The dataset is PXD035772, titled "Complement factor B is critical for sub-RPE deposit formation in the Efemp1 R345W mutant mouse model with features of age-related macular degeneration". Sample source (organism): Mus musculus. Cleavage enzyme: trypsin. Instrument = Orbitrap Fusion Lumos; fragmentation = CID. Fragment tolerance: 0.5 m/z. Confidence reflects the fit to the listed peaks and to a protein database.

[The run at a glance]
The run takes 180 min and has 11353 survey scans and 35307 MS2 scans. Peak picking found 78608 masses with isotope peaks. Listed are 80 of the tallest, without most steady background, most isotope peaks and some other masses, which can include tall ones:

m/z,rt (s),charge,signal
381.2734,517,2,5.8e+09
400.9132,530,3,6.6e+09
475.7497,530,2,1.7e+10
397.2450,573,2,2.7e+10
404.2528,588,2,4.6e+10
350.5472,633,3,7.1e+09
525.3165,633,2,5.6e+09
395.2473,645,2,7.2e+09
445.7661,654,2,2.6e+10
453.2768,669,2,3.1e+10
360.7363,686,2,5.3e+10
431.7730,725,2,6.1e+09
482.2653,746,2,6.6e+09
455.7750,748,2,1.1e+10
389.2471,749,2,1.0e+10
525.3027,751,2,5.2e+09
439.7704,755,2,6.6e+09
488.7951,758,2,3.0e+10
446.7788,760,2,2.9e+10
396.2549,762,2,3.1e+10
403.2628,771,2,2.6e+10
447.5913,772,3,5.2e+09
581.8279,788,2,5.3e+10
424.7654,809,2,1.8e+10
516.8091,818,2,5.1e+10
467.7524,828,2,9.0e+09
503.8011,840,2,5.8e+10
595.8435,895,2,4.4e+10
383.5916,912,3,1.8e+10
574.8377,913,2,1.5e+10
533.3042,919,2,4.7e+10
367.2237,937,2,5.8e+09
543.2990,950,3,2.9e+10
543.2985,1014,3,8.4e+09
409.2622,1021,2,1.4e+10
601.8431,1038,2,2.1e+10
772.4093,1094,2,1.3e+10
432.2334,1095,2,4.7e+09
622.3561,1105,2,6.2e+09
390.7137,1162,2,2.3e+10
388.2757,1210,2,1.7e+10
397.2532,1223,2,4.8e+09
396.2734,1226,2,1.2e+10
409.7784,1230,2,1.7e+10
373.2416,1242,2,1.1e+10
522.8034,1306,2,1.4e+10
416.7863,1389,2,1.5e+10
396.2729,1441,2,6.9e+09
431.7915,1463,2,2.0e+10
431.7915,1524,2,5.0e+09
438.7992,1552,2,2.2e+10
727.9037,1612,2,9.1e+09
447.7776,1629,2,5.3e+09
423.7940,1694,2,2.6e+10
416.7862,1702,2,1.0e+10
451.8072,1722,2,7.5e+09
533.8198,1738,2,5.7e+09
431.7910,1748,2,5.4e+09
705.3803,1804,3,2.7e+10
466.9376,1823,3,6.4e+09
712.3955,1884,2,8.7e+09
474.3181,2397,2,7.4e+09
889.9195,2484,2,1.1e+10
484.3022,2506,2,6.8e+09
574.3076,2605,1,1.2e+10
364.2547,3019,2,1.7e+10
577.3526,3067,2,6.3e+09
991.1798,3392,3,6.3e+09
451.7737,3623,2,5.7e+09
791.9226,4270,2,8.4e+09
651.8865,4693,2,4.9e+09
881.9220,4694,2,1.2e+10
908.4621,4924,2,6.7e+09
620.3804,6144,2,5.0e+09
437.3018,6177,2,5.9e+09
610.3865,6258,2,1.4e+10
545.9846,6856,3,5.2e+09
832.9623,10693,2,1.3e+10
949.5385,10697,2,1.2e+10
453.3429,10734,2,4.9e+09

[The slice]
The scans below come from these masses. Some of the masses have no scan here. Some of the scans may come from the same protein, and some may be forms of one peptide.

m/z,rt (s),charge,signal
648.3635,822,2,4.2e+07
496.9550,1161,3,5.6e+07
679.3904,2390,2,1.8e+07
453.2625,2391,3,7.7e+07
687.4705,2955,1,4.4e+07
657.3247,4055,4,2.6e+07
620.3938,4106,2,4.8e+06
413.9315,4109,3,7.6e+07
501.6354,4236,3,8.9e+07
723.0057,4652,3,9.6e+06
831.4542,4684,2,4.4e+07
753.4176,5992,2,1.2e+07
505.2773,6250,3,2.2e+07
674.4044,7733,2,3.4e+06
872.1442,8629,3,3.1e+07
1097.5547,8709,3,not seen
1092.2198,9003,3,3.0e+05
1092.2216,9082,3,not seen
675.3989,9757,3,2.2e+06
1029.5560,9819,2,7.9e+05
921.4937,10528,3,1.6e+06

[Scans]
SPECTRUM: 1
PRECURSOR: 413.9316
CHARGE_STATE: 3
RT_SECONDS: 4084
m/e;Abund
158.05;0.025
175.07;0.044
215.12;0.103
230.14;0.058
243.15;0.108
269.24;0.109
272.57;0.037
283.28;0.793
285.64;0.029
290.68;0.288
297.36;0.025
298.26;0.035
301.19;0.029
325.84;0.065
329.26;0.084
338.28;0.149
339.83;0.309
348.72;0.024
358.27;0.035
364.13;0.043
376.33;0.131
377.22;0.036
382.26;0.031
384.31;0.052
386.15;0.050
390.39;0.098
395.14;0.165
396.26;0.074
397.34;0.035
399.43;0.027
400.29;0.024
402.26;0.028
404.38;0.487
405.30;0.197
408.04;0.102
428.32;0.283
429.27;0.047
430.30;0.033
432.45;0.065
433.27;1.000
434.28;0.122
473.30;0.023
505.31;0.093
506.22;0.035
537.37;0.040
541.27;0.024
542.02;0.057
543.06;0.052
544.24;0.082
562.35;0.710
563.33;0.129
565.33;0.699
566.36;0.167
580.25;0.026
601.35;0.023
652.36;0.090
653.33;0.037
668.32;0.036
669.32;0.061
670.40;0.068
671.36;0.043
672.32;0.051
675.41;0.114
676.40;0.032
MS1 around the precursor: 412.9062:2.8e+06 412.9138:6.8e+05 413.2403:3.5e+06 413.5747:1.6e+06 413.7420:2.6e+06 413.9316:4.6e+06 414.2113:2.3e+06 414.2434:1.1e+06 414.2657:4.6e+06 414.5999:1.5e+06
Labelled peaks: b3^2 (283.28), b1 (329.26), y4^2 (338.28), b4^2 (339.83), y1-H2O (358.27), y1 (376.33), y1 M+1 (377.22), b5^2 (404.38), p-H2O^3 (408.04), b2 (428.32), b2 M+1 (429.27), y2 (433.27), y2 M+1 (434.28), a3 (537.37), y3-H2O (544.24), y3 (562.35), y3 M+1 (563.33), b3 (565.33), b3 M+1 (566.36), y4 (675.41), y4 M+1 (676.40)
Suggested sequence: (tmt)-VVHLEGK(tmt)
Posterior probability: 99%
Protein: Envoplakin (Evpl, Q9D952)

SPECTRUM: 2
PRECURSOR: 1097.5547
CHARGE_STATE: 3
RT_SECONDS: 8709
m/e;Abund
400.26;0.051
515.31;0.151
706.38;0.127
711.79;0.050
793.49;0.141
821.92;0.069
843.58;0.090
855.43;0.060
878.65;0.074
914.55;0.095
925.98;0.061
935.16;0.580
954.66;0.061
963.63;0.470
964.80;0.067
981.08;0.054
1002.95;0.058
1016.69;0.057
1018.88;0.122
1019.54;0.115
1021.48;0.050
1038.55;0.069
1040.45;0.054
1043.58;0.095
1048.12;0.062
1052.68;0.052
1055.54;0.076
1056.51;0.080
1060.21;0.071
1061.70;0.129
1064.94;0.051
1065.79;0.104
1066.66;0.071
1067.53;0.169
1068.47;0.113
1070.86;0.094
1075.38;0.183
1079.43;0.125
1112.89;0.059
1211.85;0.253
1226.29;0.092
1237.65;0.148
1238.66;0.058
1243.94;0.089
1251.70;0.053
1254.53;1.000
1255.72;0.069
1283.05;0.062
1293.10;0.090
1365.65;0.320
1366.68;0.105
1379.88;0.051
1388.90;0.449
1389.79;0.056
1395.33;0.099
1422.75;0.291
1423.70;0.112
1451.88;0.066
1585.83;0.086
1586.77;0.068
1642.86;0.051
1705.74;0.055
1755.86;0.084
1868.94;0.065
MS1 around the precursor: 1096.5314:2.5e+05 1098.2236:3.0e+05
Labelled peaks: b2 (400.26), b3 (515.31), y6 (706.38), y15^2 (793.49), y16^2 (821.92), y7 (843.58), b7 (855.43), y17^2 (878.65), y8 (914.55), y18-H2O^2 (925.98), y18^2 (935.16), y19-H2O^2 (954.66), y19^2 (963.63), b9 (1067.53), b9 M+1 (1068.47), b11 (1237.65), b11 M+1 (1238.66), b25^2 (1293.10), b12 (1365.65), b12 M+1 (1366.68), y28-H2O^2 (1379.88), y28^2 (1388.90), b27^2 (1395.33), b13 (1422.75), b13 M+1 (1423.70), b28^2 (1451.88), y15 (1585.83), y15 M+1 (1586.77), y16 (1642.86), b16 (1705.74), y17 (1755.86), y18 (1868.94)
Suggested sequence: (tmt)-GLDGP(ox)P(ox)GPDGLQGP(ox)P(ox)GP(ox)P(ox)GTTSVAHGFLITR
Posterior probability: 60%
Not ruled out: (tmt)-GLDGPP(ox)GP(ox)DGLQGP(ox)P(ox)GP(ox)P(ox)GTTSVAHGFLITR (confidence 15%)
The peaks do not settle the modification site.
Protein: Collagen IV NC1 domain-containing protein (Col4a5, Q8BNS7), if the peptide is right

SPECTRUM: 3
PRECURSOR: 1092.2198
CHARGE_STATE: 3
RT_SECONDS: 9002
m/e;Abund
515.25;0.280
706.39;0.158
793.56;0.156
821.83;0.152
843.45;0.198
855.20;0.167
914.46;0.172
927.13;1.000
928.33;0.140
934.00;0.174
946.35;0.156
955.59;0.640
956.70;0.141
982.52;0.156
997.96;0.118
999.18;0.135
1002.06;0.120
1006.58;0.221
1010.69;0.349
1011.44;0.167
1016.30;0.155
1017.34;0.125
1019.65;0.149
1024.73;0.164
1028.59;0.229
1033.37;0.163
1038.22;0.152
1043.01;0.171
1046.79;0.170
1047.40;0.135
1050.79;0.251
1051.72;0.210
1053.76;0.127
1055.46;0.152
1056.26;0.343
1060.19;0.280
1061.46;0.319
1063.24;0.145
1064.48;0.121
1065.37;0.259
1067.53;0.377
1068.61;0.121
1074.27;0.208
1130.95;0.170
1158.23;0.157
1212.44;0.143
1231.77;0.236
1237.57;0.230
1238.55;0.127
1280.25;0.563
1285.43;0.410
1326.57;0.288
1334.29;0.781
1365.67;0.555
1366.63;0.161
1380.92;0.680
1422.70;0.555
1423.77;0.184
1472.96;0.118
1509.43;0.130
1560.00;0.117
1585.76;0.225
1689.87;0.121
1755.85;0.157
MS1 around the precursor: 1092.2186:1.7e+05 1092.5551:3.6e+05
Labelled peaks: b3 (515.25), y6 (706.39), y15^2 (793.56), y16^2 (821.83), y7 (843.45), y8 (914.46), y18^2 (927.13), y19^2 (955.59), y20-H2O^2 (1010.69), y20^2 (1019.65), b20-H2O^2 (1028.59), b9 (1067.53), b9 M+1 (1068.61), b11 (1237.57), b11 M+1 (1238.55), b25^2 (1285.43), b12 (1365.67), b12 M+1 (1366.63), y28^2 (1380.92), b13 (1422.70), b13 M+1 (1423.77), y15 (1585.76), b16 (1689.87), y17 (1755.85)
Suggested sequence: (tmt)-GLDGP(ox)P(ox)GPDGLQGPP(ox)GP(ox)P(ox)GTTSVAHGFLITR
Posterior probability: 30%
Not ruled out: (tmt)-GLDGPP(ox)GP(ox)DGLQGPP(ox)GP(ox)P(ox)GTTSVAHGFLITR (confidence 10%)
The peaks do not settle the modification site.
Protein: Collagen IV NC1 domain-containing protein (Col4a5, Q8BNS7), if the peptide is right

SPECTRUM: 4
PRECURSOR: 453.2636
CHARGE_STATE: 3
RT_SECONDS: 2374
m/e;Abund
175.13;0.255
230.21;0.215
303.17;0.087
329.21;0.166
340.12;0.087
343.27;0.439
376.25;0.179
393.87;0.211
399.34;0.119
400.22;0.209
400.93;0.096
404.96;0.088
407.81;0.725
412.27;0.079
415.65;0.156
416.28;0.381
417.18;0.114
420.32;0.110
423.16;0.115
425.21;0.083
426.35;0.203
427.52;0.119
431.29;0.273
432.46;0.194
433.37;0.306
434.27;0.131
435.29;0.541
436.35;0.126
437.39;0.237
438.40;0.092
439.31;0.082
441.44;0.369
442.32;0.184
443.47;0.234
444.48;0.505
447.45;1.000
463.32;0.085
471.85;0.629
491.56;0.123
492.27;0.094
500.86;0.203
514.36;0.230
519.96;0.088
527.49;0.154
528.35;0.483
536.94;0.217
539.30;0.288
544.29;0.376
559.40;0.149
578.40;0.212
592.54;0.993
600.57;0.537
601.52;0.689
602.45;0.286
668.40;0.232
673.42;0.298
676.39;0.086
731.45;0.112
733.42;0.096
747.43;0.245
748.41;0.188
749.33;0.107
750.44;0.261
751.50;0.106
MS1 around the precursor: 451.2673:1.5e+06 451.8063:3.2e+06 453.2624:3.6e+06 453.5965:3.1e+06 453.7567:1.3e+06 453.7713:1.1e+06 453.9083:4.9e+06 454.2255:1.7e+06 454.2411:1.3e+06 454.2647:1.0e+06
Labelled peaks: y1 (175.13), y2 (303.17), b4^2 (343.27), b5^2 (407.81), y3 (416.28), y3 M+1 (417.18), p-H2O^3 (447.45), b6^2 (471.85), a3 or b7^2 (528.35), y4 (544.29), b8^2 (592.54), y5 (673.42)
Suggested sequence: (tmt)-RGLEEQLQR
Posterior probability: 95%
Protein: Rootletin (Crocc, Q8CJ40)

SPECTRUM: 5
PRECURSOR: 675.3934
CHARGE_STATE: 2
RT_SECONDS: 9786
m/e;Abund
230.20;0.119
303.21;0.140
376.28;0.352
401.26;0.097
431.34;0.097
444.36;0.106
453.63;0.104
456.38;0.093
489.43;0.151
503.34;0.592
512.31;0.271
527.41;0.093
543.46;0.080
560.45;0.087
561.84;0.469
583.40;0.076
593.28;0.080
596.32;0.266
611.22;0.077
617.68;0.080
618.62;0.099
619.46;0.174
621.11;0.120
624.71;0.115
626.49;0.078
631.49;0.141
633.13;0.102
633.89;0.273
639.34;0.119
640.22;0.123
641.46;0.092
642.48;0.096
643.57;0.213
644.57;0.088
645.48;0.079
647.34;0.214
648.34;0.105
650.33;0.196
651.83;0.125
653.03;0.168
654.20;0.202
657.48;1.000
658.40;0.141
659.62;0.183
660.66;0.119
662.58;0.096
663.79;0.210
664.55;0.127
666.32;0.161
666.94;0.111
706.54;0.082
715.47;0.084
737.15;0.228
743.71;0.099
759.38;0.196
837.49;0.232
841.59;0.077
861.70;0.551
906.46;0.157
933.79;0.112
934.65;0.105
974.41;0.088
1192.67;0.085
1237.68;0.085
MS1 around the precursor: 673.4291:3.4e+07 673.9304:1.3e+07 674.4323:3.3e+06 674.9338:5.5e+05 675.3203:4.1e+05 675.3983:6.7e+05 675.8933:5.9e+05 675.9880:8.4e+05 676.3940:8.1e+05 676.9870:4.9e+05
Labelled peaks: no assignments
Suggested sequence: unidentified

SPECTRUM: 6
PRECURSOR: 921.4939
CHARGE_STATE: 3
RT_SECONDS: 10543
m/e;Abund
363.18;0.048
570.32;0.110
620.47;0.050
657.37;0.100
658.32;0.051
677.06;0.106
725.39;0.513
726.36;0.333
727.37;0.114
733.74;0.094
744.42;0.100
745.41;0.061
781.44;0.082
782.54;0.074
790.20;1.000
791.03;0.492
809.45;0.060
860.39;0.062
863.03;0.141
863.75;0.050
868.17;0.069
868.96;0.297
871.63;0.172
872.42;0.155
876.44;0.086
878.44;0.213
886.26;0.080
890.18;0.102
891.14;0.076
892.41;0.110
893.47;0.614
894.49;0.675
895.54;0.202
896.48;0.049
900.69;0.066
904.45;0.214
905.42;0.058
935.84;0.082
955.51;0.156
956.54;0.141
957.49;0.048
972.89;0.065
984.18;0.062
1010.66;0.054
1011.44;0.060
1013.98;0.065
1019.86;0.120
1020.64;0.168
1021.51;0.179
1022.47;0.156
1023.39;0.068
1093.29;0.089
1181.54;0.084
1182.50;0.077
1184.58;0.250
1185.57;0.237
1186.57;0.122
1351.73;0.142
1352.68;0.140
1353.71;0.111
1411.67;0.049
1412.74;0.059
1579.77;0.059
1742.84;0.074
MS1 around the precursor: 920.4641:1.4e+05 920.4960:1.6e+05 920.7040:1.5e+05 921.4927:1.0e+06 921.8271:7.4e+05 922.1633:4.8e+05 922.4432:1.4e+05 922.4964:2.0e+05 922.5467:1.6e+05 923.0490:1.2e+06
Labelled peaks: y7^2 (363.18), b3 (570.32), b4 (657.37), b4 M+1 (658.32), y7 (725.39), b12^2 (733.74), b5 (744.42), b5 M+1 (745.41), b13^2 (790.20), b14^2 (871.63), y9-NH3 (876.44), y9 (893.47), y17^2 (904.45), b15^2 (935.84), b7 (955.51), b16^2 (984.18), b17^2 (1019.86), y10 (1021.51), b9 (1181.54), b9 M+1 (1182.50), y11 (1184.58), y11 M+1 (1185.57), b11 (1351.73), b11 M+1 (1352.68), y13 (1411.67)
Suggested sequence: (tmt)-NLLSSPNPEGINIYQPAPPTGPTR
Posterior probability: 90%
Protein: F-box only protein 50 (Nccrp1, G3X9C2)

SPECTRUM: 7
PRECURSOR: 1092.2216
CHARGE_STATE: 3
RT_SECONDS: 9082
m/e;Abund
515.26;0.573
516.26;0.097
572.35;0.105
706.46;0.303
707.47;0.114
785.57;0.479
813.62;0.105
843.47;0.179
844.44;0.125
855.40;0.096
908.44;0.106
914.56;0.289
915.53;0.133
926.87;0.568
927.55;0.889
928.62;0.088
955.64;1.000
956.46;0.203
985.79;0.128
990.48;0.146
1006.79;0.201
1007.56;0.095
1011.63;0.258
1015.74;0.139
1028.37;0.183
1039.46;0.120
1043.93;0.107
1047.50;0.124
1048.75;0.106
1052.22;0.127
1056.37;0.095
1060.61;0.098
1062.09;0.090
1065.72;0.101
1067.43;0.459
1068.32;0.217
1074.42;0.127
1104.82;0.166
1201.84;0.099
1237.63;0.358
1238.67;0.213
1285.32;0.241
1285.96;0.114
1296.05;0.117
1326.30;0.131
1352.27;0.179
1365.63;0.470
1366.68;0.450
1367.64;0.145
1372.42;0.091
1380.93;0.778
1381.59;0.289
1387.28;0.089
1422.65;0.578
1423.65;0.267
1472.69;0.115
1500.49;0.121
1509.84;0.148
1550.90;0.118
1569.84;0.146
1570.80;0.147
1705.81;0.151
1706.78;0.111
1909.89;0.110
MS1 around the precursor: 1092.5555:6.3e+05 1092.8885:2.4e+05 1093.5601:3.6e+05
Labelled peaks: b3 (515.26), b3 M+1 (516.26), b4 (572.35), y6 (706.46), y6 M+1 (707.47), y15^2 (785.57), y7 (843.47), y7 M+1 (844.44), b7 (855.40), y8 (914.56), y8 M+1 (915.53), y18^2 (926.87), y19^2 (955.64), a9 (1039.46), b9 (1067.43), b9 M+1 (1068.32), y22^2 (1104.82), b11 (1237.63), b11 M+1 (1238.67), b25^2 (1285.32), y26^2 (1296.05), y27^2 (1352.27), b12 (1365.63), b12 M+1 (1366.68), y28^2 (1380.93), b27^2 (1387.28), b13 (1422.65), b13 M+1 (1423.65), y14 (1472.69), b29^2 (1500.49), b30^2 (1550.90), y15 (1569.84), y15 M+1 (1570.80), b16 (1705.81), b16 M+1 (1706.78), y19 (1909.89)
Suggested sequence: (tmt)-GLDGP(ox)P(ox)GPDGLQGP(ox)P(ox)GPP(ox)GTTSVAHGFLITR
Posterior probability: 60%
Not ruled out: (tmt)-GLDGPP(ox)GP(ox)DGLQGP(ox)P(ox)GPP(ox)GTTSVAHGFLITR (confidence 10%)
The peaks do not settle the modification site.
Protein: Collagen IV NC1 domain-containing protein (Col4a5, Q8BNS7), if the peptide is right

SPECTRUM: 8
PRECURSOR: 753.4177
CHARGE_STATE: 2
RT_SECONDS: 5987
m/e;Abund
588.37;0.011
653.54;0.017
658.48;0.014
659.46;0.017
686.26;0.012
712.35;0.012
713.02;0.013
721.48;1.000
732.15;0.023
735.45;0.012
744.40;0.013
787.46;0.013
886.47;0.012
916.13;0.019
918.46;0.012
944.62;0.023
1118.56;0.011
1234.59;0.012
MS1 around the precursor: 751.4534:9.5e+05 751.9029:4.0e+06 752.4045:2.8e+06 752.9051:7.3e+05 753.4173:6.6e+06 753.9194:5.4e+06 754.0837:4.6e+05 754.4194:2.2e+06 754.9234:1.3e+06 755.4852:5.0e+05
Labelled peaks: b6 (787.46), b7 (886.47)
Suggested sequence: (tmt)-SASLAQVNAM(ox)LR
Posterior probability: 90%
Protein: Rootletin (Crocc, Q8CJ40)

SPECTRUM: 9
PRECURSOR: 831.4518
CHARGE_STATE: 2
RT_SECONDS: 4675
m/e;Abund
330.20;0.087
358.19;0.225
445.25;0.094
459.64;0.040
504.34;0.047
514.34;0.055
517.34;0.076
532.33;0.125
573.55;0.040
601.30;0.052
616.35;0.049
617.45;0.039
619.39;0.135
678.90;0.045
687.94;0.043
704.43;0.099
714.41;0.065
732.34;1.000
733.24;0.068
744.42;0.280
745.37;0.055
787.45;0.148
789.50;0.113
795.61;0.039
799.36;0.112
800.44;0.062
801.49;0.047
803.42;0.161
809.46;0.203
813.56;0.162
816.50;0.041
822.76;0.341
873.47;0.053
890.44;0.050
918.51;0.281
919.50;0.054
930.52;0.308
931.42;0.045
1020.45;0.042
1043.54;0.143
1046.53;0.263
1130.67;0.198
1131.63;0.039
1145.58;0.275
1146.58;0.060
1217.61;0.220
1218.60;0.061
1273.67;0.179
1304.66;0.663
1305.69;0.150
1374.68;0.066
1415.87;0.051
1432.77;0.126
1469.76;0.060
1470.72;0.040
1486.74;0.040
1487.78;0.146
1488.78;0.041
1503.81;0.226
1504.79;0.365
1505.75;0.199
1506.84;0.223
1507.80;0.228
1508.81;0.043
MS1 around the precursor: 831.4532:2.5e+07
Labelled peaks: a1 (330.20), b1 (358.19), b2 (445.25), a3 (504.34), b3-H2O (514.34), y4 (517.34), b3 (532.33), b4-H2O (601.30), y5 (616.35), b4 (619.39), a5 (704.43), b5-H2O (714.41), b5 (732.34), b5 M+1 (733.24), y6 (744.42), y6 M+1 (745.37), b6 (789.50), p-H2O^2 (822.76), y7 (873.47), a7 (890.44), b7 (918.51), b7 M+1 (919.50), y8 (930.52), y8 M+1 (931.42), y9 (1043.54), b8 (1046.53), y10 (1130.67), y10 M+1 (1131.63), b9 (1145.58), b9 M+1 (1146.58), y11 (1217.61), y11 M+1 (1218.60), b10 (1273.67), y12 (1304.66), y12 M+1 (1305.69), b11 (1374.68), b12-H2O (1469.76), b12 (1487.78), b12 M+1 (1488.78)
Suggested sequence: (tmt)-QSSSLGEQVQTLR
Posterior probability: 99%
Protein: Rootletin (Crocc, Q8CJ40)

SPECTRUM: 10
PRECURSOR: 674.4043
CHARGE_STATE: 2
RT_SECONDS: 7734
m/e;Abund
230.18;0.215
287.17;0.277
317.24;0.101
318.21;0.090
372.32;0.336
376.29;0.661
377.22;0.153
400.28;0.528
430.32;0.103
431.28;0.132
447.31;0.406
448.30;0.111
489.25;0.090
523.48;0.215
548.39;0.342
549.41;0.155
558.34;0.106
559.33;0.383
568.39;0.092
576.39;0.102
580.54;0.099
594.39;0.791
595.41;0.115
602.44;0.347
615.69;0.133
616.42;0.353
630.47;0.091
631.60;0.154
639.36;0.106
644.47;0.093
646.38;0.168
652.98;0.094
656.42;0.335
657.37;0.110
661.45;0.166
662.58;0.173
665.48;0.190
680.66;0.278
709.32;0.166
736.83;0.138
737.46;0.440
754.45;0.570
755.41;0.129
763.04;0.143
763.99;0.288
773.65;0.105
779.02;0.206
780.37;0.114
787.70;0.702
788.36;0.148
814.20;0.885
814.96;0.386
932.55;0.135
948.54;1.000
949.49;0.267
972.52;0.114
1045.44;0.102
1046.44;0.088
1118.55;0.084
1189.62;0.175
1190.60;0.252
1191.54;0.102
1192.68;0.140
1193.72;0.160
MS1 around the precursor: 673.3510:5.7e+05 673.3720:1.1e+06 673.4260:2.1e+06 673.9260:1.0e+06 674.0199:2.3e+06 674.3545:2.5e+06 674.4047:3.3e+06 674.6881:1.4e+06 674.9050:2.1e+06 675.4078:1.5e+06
Labelled peaks: b1 (287.17), a2 (372.32), y1 (376.29), y1 M+1 (377.22), b2 (400.28), y2 (523.48), b4 (568.39), y3-H2O (576.39), y3 (594.39), y3 M+1 (595.41), b5 (639.36), p-H2O^2 (665.48), y4 (709.32), b6 (754.45), b6 M+1 (755.41), y5 (780.37), y7 (948.54), y7 M+1 (949.49), b8 (972.52)
Suggested sequence: (tmt)-GLPAADAFK(tmt)
Posterior probability: 99%
Protein: Inhibitory synaptic factor 2A (Insyn2a, Q3USH1)

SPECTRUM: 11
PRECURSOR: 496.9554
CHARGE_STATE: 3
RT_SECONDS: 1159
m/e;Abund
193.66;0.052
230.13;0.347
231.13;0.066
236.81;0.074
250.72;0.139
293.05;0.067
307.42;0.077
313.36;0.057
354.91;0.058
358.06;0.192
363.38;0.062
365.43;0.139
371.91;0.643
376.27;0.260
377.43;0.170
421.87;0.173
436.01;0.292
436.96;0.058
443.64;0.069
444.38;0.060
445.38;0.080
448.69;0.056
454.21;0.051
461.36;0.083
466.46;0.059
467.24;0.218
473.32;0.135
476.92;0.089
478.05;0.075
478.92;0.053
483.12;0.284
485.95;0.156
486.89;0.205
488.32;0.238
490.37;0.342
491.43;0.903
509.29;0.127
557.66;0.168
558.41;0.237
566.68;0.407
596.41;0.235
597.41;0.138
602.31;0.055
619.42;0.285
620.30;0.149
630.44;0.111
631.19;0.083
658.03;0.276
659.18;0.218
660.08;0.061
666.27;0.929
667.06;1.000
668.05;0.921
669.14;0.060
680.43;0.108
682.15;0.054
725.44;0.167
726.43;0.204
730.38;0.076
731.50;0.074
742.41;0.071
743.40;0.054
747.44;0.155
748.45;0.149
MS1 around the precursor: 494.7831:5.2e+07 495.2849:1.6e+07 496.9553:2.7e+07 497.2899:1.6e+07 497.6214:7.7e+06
Labelled peaks: b2^2 (250.72), b4^2 (371.91), y1 (376.27), b5^2 (436.01), y2-NH3 (473.32), y2 (490.37), b7^2 (557.66), b3-NH3 (596.41), y3 (619.42), y3 M+1 (620.30), b4 (742.41), y4 (747.44)
Suggested sequence: (tmt)-RNLEQENK(tmt)
Posterior probability: 99%
Protein: Protein POF1B (Pof1b, Q8K4L4)

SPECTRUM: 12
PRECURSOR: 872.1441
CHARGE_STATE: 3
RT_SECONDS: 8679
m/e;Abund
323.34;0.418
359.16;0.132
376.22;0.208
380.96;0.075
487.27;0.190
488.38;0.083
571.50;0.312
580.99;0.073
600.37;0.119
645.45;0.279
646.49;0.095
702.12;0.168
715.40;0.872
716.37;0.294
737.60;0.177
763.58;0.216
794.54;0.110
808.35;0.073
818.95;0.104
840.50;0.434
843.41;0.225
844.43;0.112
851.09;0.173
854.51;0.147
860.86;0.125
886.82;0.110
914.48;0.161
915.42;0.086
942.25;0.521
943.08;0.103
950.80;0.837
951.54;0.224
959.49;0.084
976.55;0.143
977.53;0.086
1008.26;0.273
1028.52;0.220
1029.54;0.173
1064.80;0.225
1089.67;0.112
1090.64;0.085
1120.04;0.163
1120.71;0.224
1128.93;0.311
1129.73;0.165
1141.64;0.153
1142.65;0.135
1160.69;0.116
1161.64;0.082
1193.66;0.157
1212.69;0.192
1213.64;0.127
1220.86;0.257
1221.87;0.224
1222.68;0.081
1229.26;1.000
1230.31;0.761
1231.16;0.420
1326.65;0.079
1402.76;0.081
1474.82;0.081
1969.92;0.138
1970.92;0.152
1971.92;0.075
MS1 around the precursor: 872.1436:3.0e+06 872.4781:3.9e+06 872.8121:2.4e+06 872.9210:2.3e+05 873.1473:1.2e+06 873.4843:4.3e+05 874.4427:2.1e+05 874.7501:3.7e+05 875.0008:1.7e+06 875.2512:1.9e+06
Labelled peaks: y3^2 (323.34), b1 (359.16), y1 (376.22), y4^2 (380.96), b2 (487.27), b2 M+1 (488.38), b8^2 (571.50), y8^2 (580.99), b3 (600.37), y3 (645.45), y3 M+1 (646.49), y10^2 (702.12), b4 (715.40), b4 M+1 (716.37), y11^2 (737.60), b12^2 (763.58), b5 (843.41), b5 M+1 (844.43), y13^2 (851.09), b14-H2O^2 (854.51), y14^2 (886.82), b6 (914.48), b6 M+1 (915.42), y15^2 (950.80), y6-NH3 (959.49), y6 (976.55), y6 M+1 (977.53), y16^2 (1008.26), b7 (1028.52), b7 M+1 (1029.54), y17^2 (1064.80), y7 (1089.67), y7 M+1 (1090.64), b18^2 (1120.04), y18^2 (1128.93), b8 (1141.64), y8 (1160.69), y8 M+1 (1161.64), b9 (1212.69), b9 M+1 (1213.64), b10 (1326.65), y10 (1402.76), b16 (1969.92), b16 M+1 (1970.92)
Suggested sequence: (tmt)-EQLDQANLANQALSEDIRK(tmt)
Posterior probability: 99%
Protein: Rootletin (Crocc, Q8CJ40)

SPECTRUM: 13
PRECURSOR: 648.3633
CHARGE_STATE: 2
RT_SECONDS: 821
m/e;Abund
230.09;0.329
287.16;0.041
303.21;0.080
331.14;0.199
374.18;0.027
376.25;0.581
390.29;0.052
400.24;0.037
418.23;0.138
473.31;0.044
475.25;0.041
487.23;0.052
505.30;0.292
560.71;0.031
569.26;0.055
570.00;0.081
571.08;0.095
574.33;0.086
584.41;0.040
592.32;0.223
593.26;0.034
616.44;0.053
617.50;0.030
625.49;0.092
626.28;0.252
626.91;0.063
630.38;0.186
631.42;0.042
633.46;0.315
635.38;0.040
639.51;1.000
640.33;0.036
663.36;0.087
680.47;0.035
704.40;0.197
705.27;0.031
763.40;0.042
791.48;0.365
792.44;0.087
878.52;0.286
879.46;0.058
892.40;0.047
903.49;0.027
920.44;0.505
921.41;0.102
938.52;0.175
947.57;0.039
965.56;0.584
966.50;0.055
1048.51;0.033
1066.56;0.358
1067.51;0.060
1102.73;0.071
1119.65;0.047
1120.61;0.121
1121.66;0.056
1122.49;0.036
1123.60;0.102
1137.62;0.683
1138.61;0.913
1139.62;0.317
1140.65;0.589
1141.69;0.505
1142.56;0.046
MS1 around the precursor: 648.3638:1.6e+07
Labelled peaks: a1 (303.21), b1 (331.14), y1 (376.25), a2 (390.29), b2-H2O (400.24), b2 (418.23), b3 or y2 (505.30), b4-H2O (574.33), b4 (592.32), b4 M+1 (593.26), y3-NH3 (616.44), y3 (633.46), a5 (635.38), p-H2O^2 (639.51), b5 (663.36), y4 (704.40), y4 M+1 (705.27), a6 (763.40), y5 (791.48), y5 M+1 (792.44), y6 (878.52), y6 M+1 (879.46), b7-NH3 (903.49), b7 (920.44), b7 M+1 (921.41), y7-H2O (947.57), y7 (965.56), y7 M+1 (966.50)
Suggested sequence: (tmt)-TSSSAQEK(tmt)
Posterior probability: 99%
Protein: Protein bassoon (Bsn, O88737)

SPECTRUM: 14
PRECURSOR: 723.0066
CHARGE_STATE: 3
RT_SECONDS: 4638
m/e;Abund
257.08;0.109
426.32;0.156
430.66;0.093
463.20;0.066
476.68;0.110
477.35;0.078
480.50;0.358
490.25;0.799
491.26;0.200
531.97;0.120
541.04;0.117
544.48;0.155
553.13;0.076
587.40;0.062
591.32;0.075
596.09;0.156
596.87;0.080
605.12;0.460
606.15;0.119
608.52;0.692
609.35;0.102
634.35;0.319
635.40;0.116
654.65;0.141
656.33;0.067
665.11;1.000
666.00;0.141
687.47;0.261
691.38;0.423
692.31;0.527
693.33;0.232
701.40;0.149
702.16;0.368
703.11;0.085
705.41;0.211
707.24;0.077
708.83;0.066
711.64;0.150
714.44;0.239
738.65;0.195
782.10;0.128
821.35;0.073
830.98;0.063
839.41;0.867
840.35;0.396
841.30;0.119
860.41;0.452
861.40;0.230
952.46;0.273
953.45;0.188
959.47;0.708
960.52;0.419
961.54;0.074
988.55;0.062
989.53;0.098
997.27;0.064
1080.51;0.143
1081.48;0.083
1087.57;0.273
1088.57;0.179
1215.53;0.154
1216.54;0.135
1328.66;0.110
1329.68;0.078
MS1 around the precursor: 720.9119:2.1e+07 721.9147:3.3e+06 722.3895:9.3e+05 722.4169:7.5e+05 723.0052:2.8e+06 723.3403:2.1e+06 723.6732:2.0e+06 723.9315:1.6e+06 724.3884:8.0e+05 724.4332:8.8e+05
Labelled peaks: y8^2 (476.68), b7^2 (480.50), y9-H2O^2 (531.97), y9^2 (541.04), b8^2 (544.48), y10^2 (605.12), b9^2 (608.52), b4 (634.35), b4 M+1 (635.40), y11^2 (654.65), b10^2 (665.11), y7-H2O (821.35), y7 (839.41), y7 M+1 (840.35), b6 or y15^2 (860.41), y8 (952.46), y8 M+1 (953.45), b7 (959.47), b7 M+1 (960.52), b16^2 (997.27), y9 (1080.51), y9 M+1 (1081.48), b8 (1087.57), b8 M+1 (1088.57), b9 (1215.53), b9 M+1 (1216.54), b10 (1328.66), b10 M+1 (1329.68)
Suggested sequence: (tmt)-AM(ox)ADPEVQQIMSDPAM(diox)R
Posterior probability: 20%
Not ruled out: (tmt)-AM(ox)ADPEVQQIM(diox)SDPAMR (confidence 15%)
The peaks do not settle the modification site.
Protein: Stress-induced-phosphoprotein 1 (Stip1, Q60864), if the peptide is right

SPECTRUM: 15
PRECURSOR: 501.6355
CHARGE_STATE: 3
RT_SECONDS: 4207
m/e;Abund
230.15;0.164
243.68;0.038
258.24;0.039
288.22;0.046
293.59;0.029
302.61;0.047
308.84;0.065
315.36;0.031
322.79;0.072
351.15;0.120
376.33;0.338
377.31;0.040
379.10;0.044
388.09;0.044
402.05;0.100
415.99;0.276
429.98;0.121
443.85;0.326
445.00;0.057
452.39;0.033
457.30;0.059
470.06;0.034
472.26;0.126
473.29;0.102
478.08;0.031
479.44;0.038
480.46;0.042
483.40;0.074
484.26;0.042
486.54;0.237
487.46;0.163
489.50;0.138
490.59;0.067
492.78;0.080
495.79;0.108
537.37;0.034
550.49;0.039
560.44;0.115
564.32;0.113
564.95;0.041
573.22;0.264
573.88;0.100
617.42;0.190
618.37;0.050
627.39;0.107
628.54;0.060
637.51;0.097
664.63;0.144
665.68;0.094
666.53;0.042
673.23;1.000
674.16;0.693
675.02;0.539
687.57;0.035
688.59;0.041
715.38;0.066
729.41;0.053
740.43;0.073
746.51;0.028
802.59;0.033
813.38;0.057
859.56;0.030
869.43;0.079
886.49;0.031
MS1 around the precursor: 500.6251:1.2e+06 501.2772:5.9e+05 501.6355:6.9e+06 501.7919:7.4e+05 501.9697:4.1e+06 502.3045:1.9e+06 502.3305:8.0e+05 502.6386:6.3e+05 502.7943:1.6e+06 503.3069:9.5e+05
Labelled peaks: b4^2 (351.15), y1 (376.33), y1 M+1 (377.31), b5^2 (415.99), b6^2 (472.26), y2 (489.50), p-H2O^3 (495.79), y7^2 (537.37), y3 (560.44), b8^2 (564.32), y4 (673.23), y5 (802.59)
Suggested sequence: (tmt)-AERDELAIK(tmt)
Posterior probability: 95%
Protein: Rootletin (Crocc, Q8CJ40)

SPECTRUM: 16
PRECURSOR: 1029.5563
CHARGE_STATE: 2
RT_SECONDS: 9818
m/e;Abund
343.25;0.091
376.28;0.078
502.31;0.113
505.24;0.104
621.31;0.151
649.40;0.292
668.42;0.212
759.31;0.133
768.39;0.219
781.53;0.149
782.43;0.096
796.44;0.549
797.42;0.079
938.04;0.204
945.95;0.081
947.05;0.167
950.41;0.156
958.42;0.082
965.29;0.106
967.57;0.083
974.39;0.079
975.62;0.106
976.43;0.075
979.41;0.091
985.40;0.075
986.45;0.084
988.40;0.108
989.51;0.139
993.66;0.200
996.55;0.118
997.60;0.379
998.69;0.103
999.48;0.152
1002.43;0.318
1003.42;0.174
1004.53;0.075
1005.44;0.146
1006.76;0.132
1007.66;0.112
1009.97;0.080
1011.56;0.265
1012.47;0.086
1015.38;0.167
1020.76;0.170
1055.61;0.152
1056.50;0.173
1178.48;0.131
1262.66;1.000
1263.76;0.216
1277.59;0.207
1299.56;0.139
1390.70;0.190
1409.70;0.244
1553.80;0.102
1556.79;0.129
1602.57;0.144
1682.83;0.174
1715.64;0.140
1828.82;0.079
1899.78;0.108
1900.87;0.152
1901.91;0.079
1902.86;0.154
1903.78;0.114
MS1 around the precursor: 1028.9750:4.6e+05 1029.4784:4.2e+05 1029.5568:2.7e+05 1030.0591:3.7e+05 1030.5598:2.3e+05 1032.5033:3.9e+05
Labelled peaks: y1 (376.28), b3 (502.31), y2 (505.24), a4 (621.31), b4 (649.40), y3 (668.42), a5 (768.39), y4 (781.53), y4 M+1 (782.43), b5 (796.44), b5 M+1 (797.42), b7 (950.41), p-H2O^2 (1020.76), b9 (1178.48), y9 (1262.66), y9 M+1 (1263.76), b10 (1277.59), b11 (1390.70), y10 (1409.70), b12 (1553.80), y11 (1556.79), b13 (1682.83)
Suggested sequence: (tmt)-GSQFFPGNNVIYEK(tmt)
Posterior probability: 99%
Protein: Protein POF1B (Pof1b, Q8K4L4)

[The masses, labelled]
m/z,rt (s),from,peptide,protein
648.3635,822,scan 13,(tmt)-TSSSAQEK(tmt),Bsn
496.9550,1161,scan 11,(tmt)-RNLEQENK(tmt),Pof1b
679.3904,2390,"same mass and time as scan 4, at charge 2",(tmt)-RGLEEQLQR,Crocc
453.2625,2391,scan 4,(tmt)-RGLEEQLQR,Crocc
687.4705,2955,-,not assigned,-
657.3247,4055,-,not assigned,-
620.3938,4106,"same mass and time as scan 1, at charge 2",(tmt)-VVHLEGK(tmt),Evpl
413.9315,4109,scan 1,(tmt)-VVHLEGK(tmt),Evpl
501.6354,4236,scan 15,(tmt)-AERDELAIK(tmt),Crocc
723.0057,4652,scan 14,(tmt)-AM(ox)ADPEVQQIMSDPAM(diox)R (only a guess),"Stip1, if the peptide is right"
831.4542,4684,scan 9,(tmt)-QSSSLGEQVQTLR,Crocc
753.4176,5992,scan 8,(tmt)-SASLAQVNAM(ox)LR,Crocc
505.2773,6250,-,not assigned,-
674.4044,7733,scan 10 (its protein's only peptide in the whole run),(tmt)-GLPAADAFK(tmt),Insyn2a (rests on one peptide)
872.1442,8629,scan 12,(tmt)-EQLDQANLANQALSEDIRK(tmt),Crocc
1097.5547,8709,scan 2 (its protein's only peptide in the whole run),(tmt)-GLDGP(ox)P(ox)GPDGLQGP(ox)P(ox)GP(ox)P(ox)GTTSVAHGFLITR (uncertain),"Col4a5, if the peptide is right (rests on one peptide)"
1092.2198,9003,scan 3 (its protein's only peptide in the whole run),(tmt)-GLDGP(ox)P(ox)GPDGLQGPP(ox)GP(ox)P(ox)GTTSVAHGFLITR (only a guess),"Col4a5, if the peptide is right (rests on one peptide)"
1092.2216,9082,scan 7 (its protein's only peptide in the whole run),(tmt)-GLDGP(ox)P(ox)GPDGLQGP(ox)P(ox)GPP(ox)GTTSVAHGFLITR (uncertain),"Col4a5, if the peptide is right (rests on one peptide)"
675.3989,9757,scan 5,not assigned,-
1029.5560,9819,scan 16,(tmt)-GSQFFPGNNVIYEK(tmt),Pof1b
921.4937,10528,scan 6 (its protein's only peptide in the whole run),(tmt)-NLLSSPNPEGINIYQPAPPTGPTR,Nccrp1 (rests on one peptide)

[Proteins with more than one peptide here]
- Scans 4, 8, 9, 12 and 15: 5 peptides of Rootletin (Crocc, Q8CJ40). These scans cover residues 104-112, 231-261, 565-573 and 1776-1788 of its 2009 residues.
- Scans 11 and 16: 2 peptides of Protein POF1B (Pof1b, Q8K4L4). These scans cover residues 156-169 and 425-432 of its 587 residues.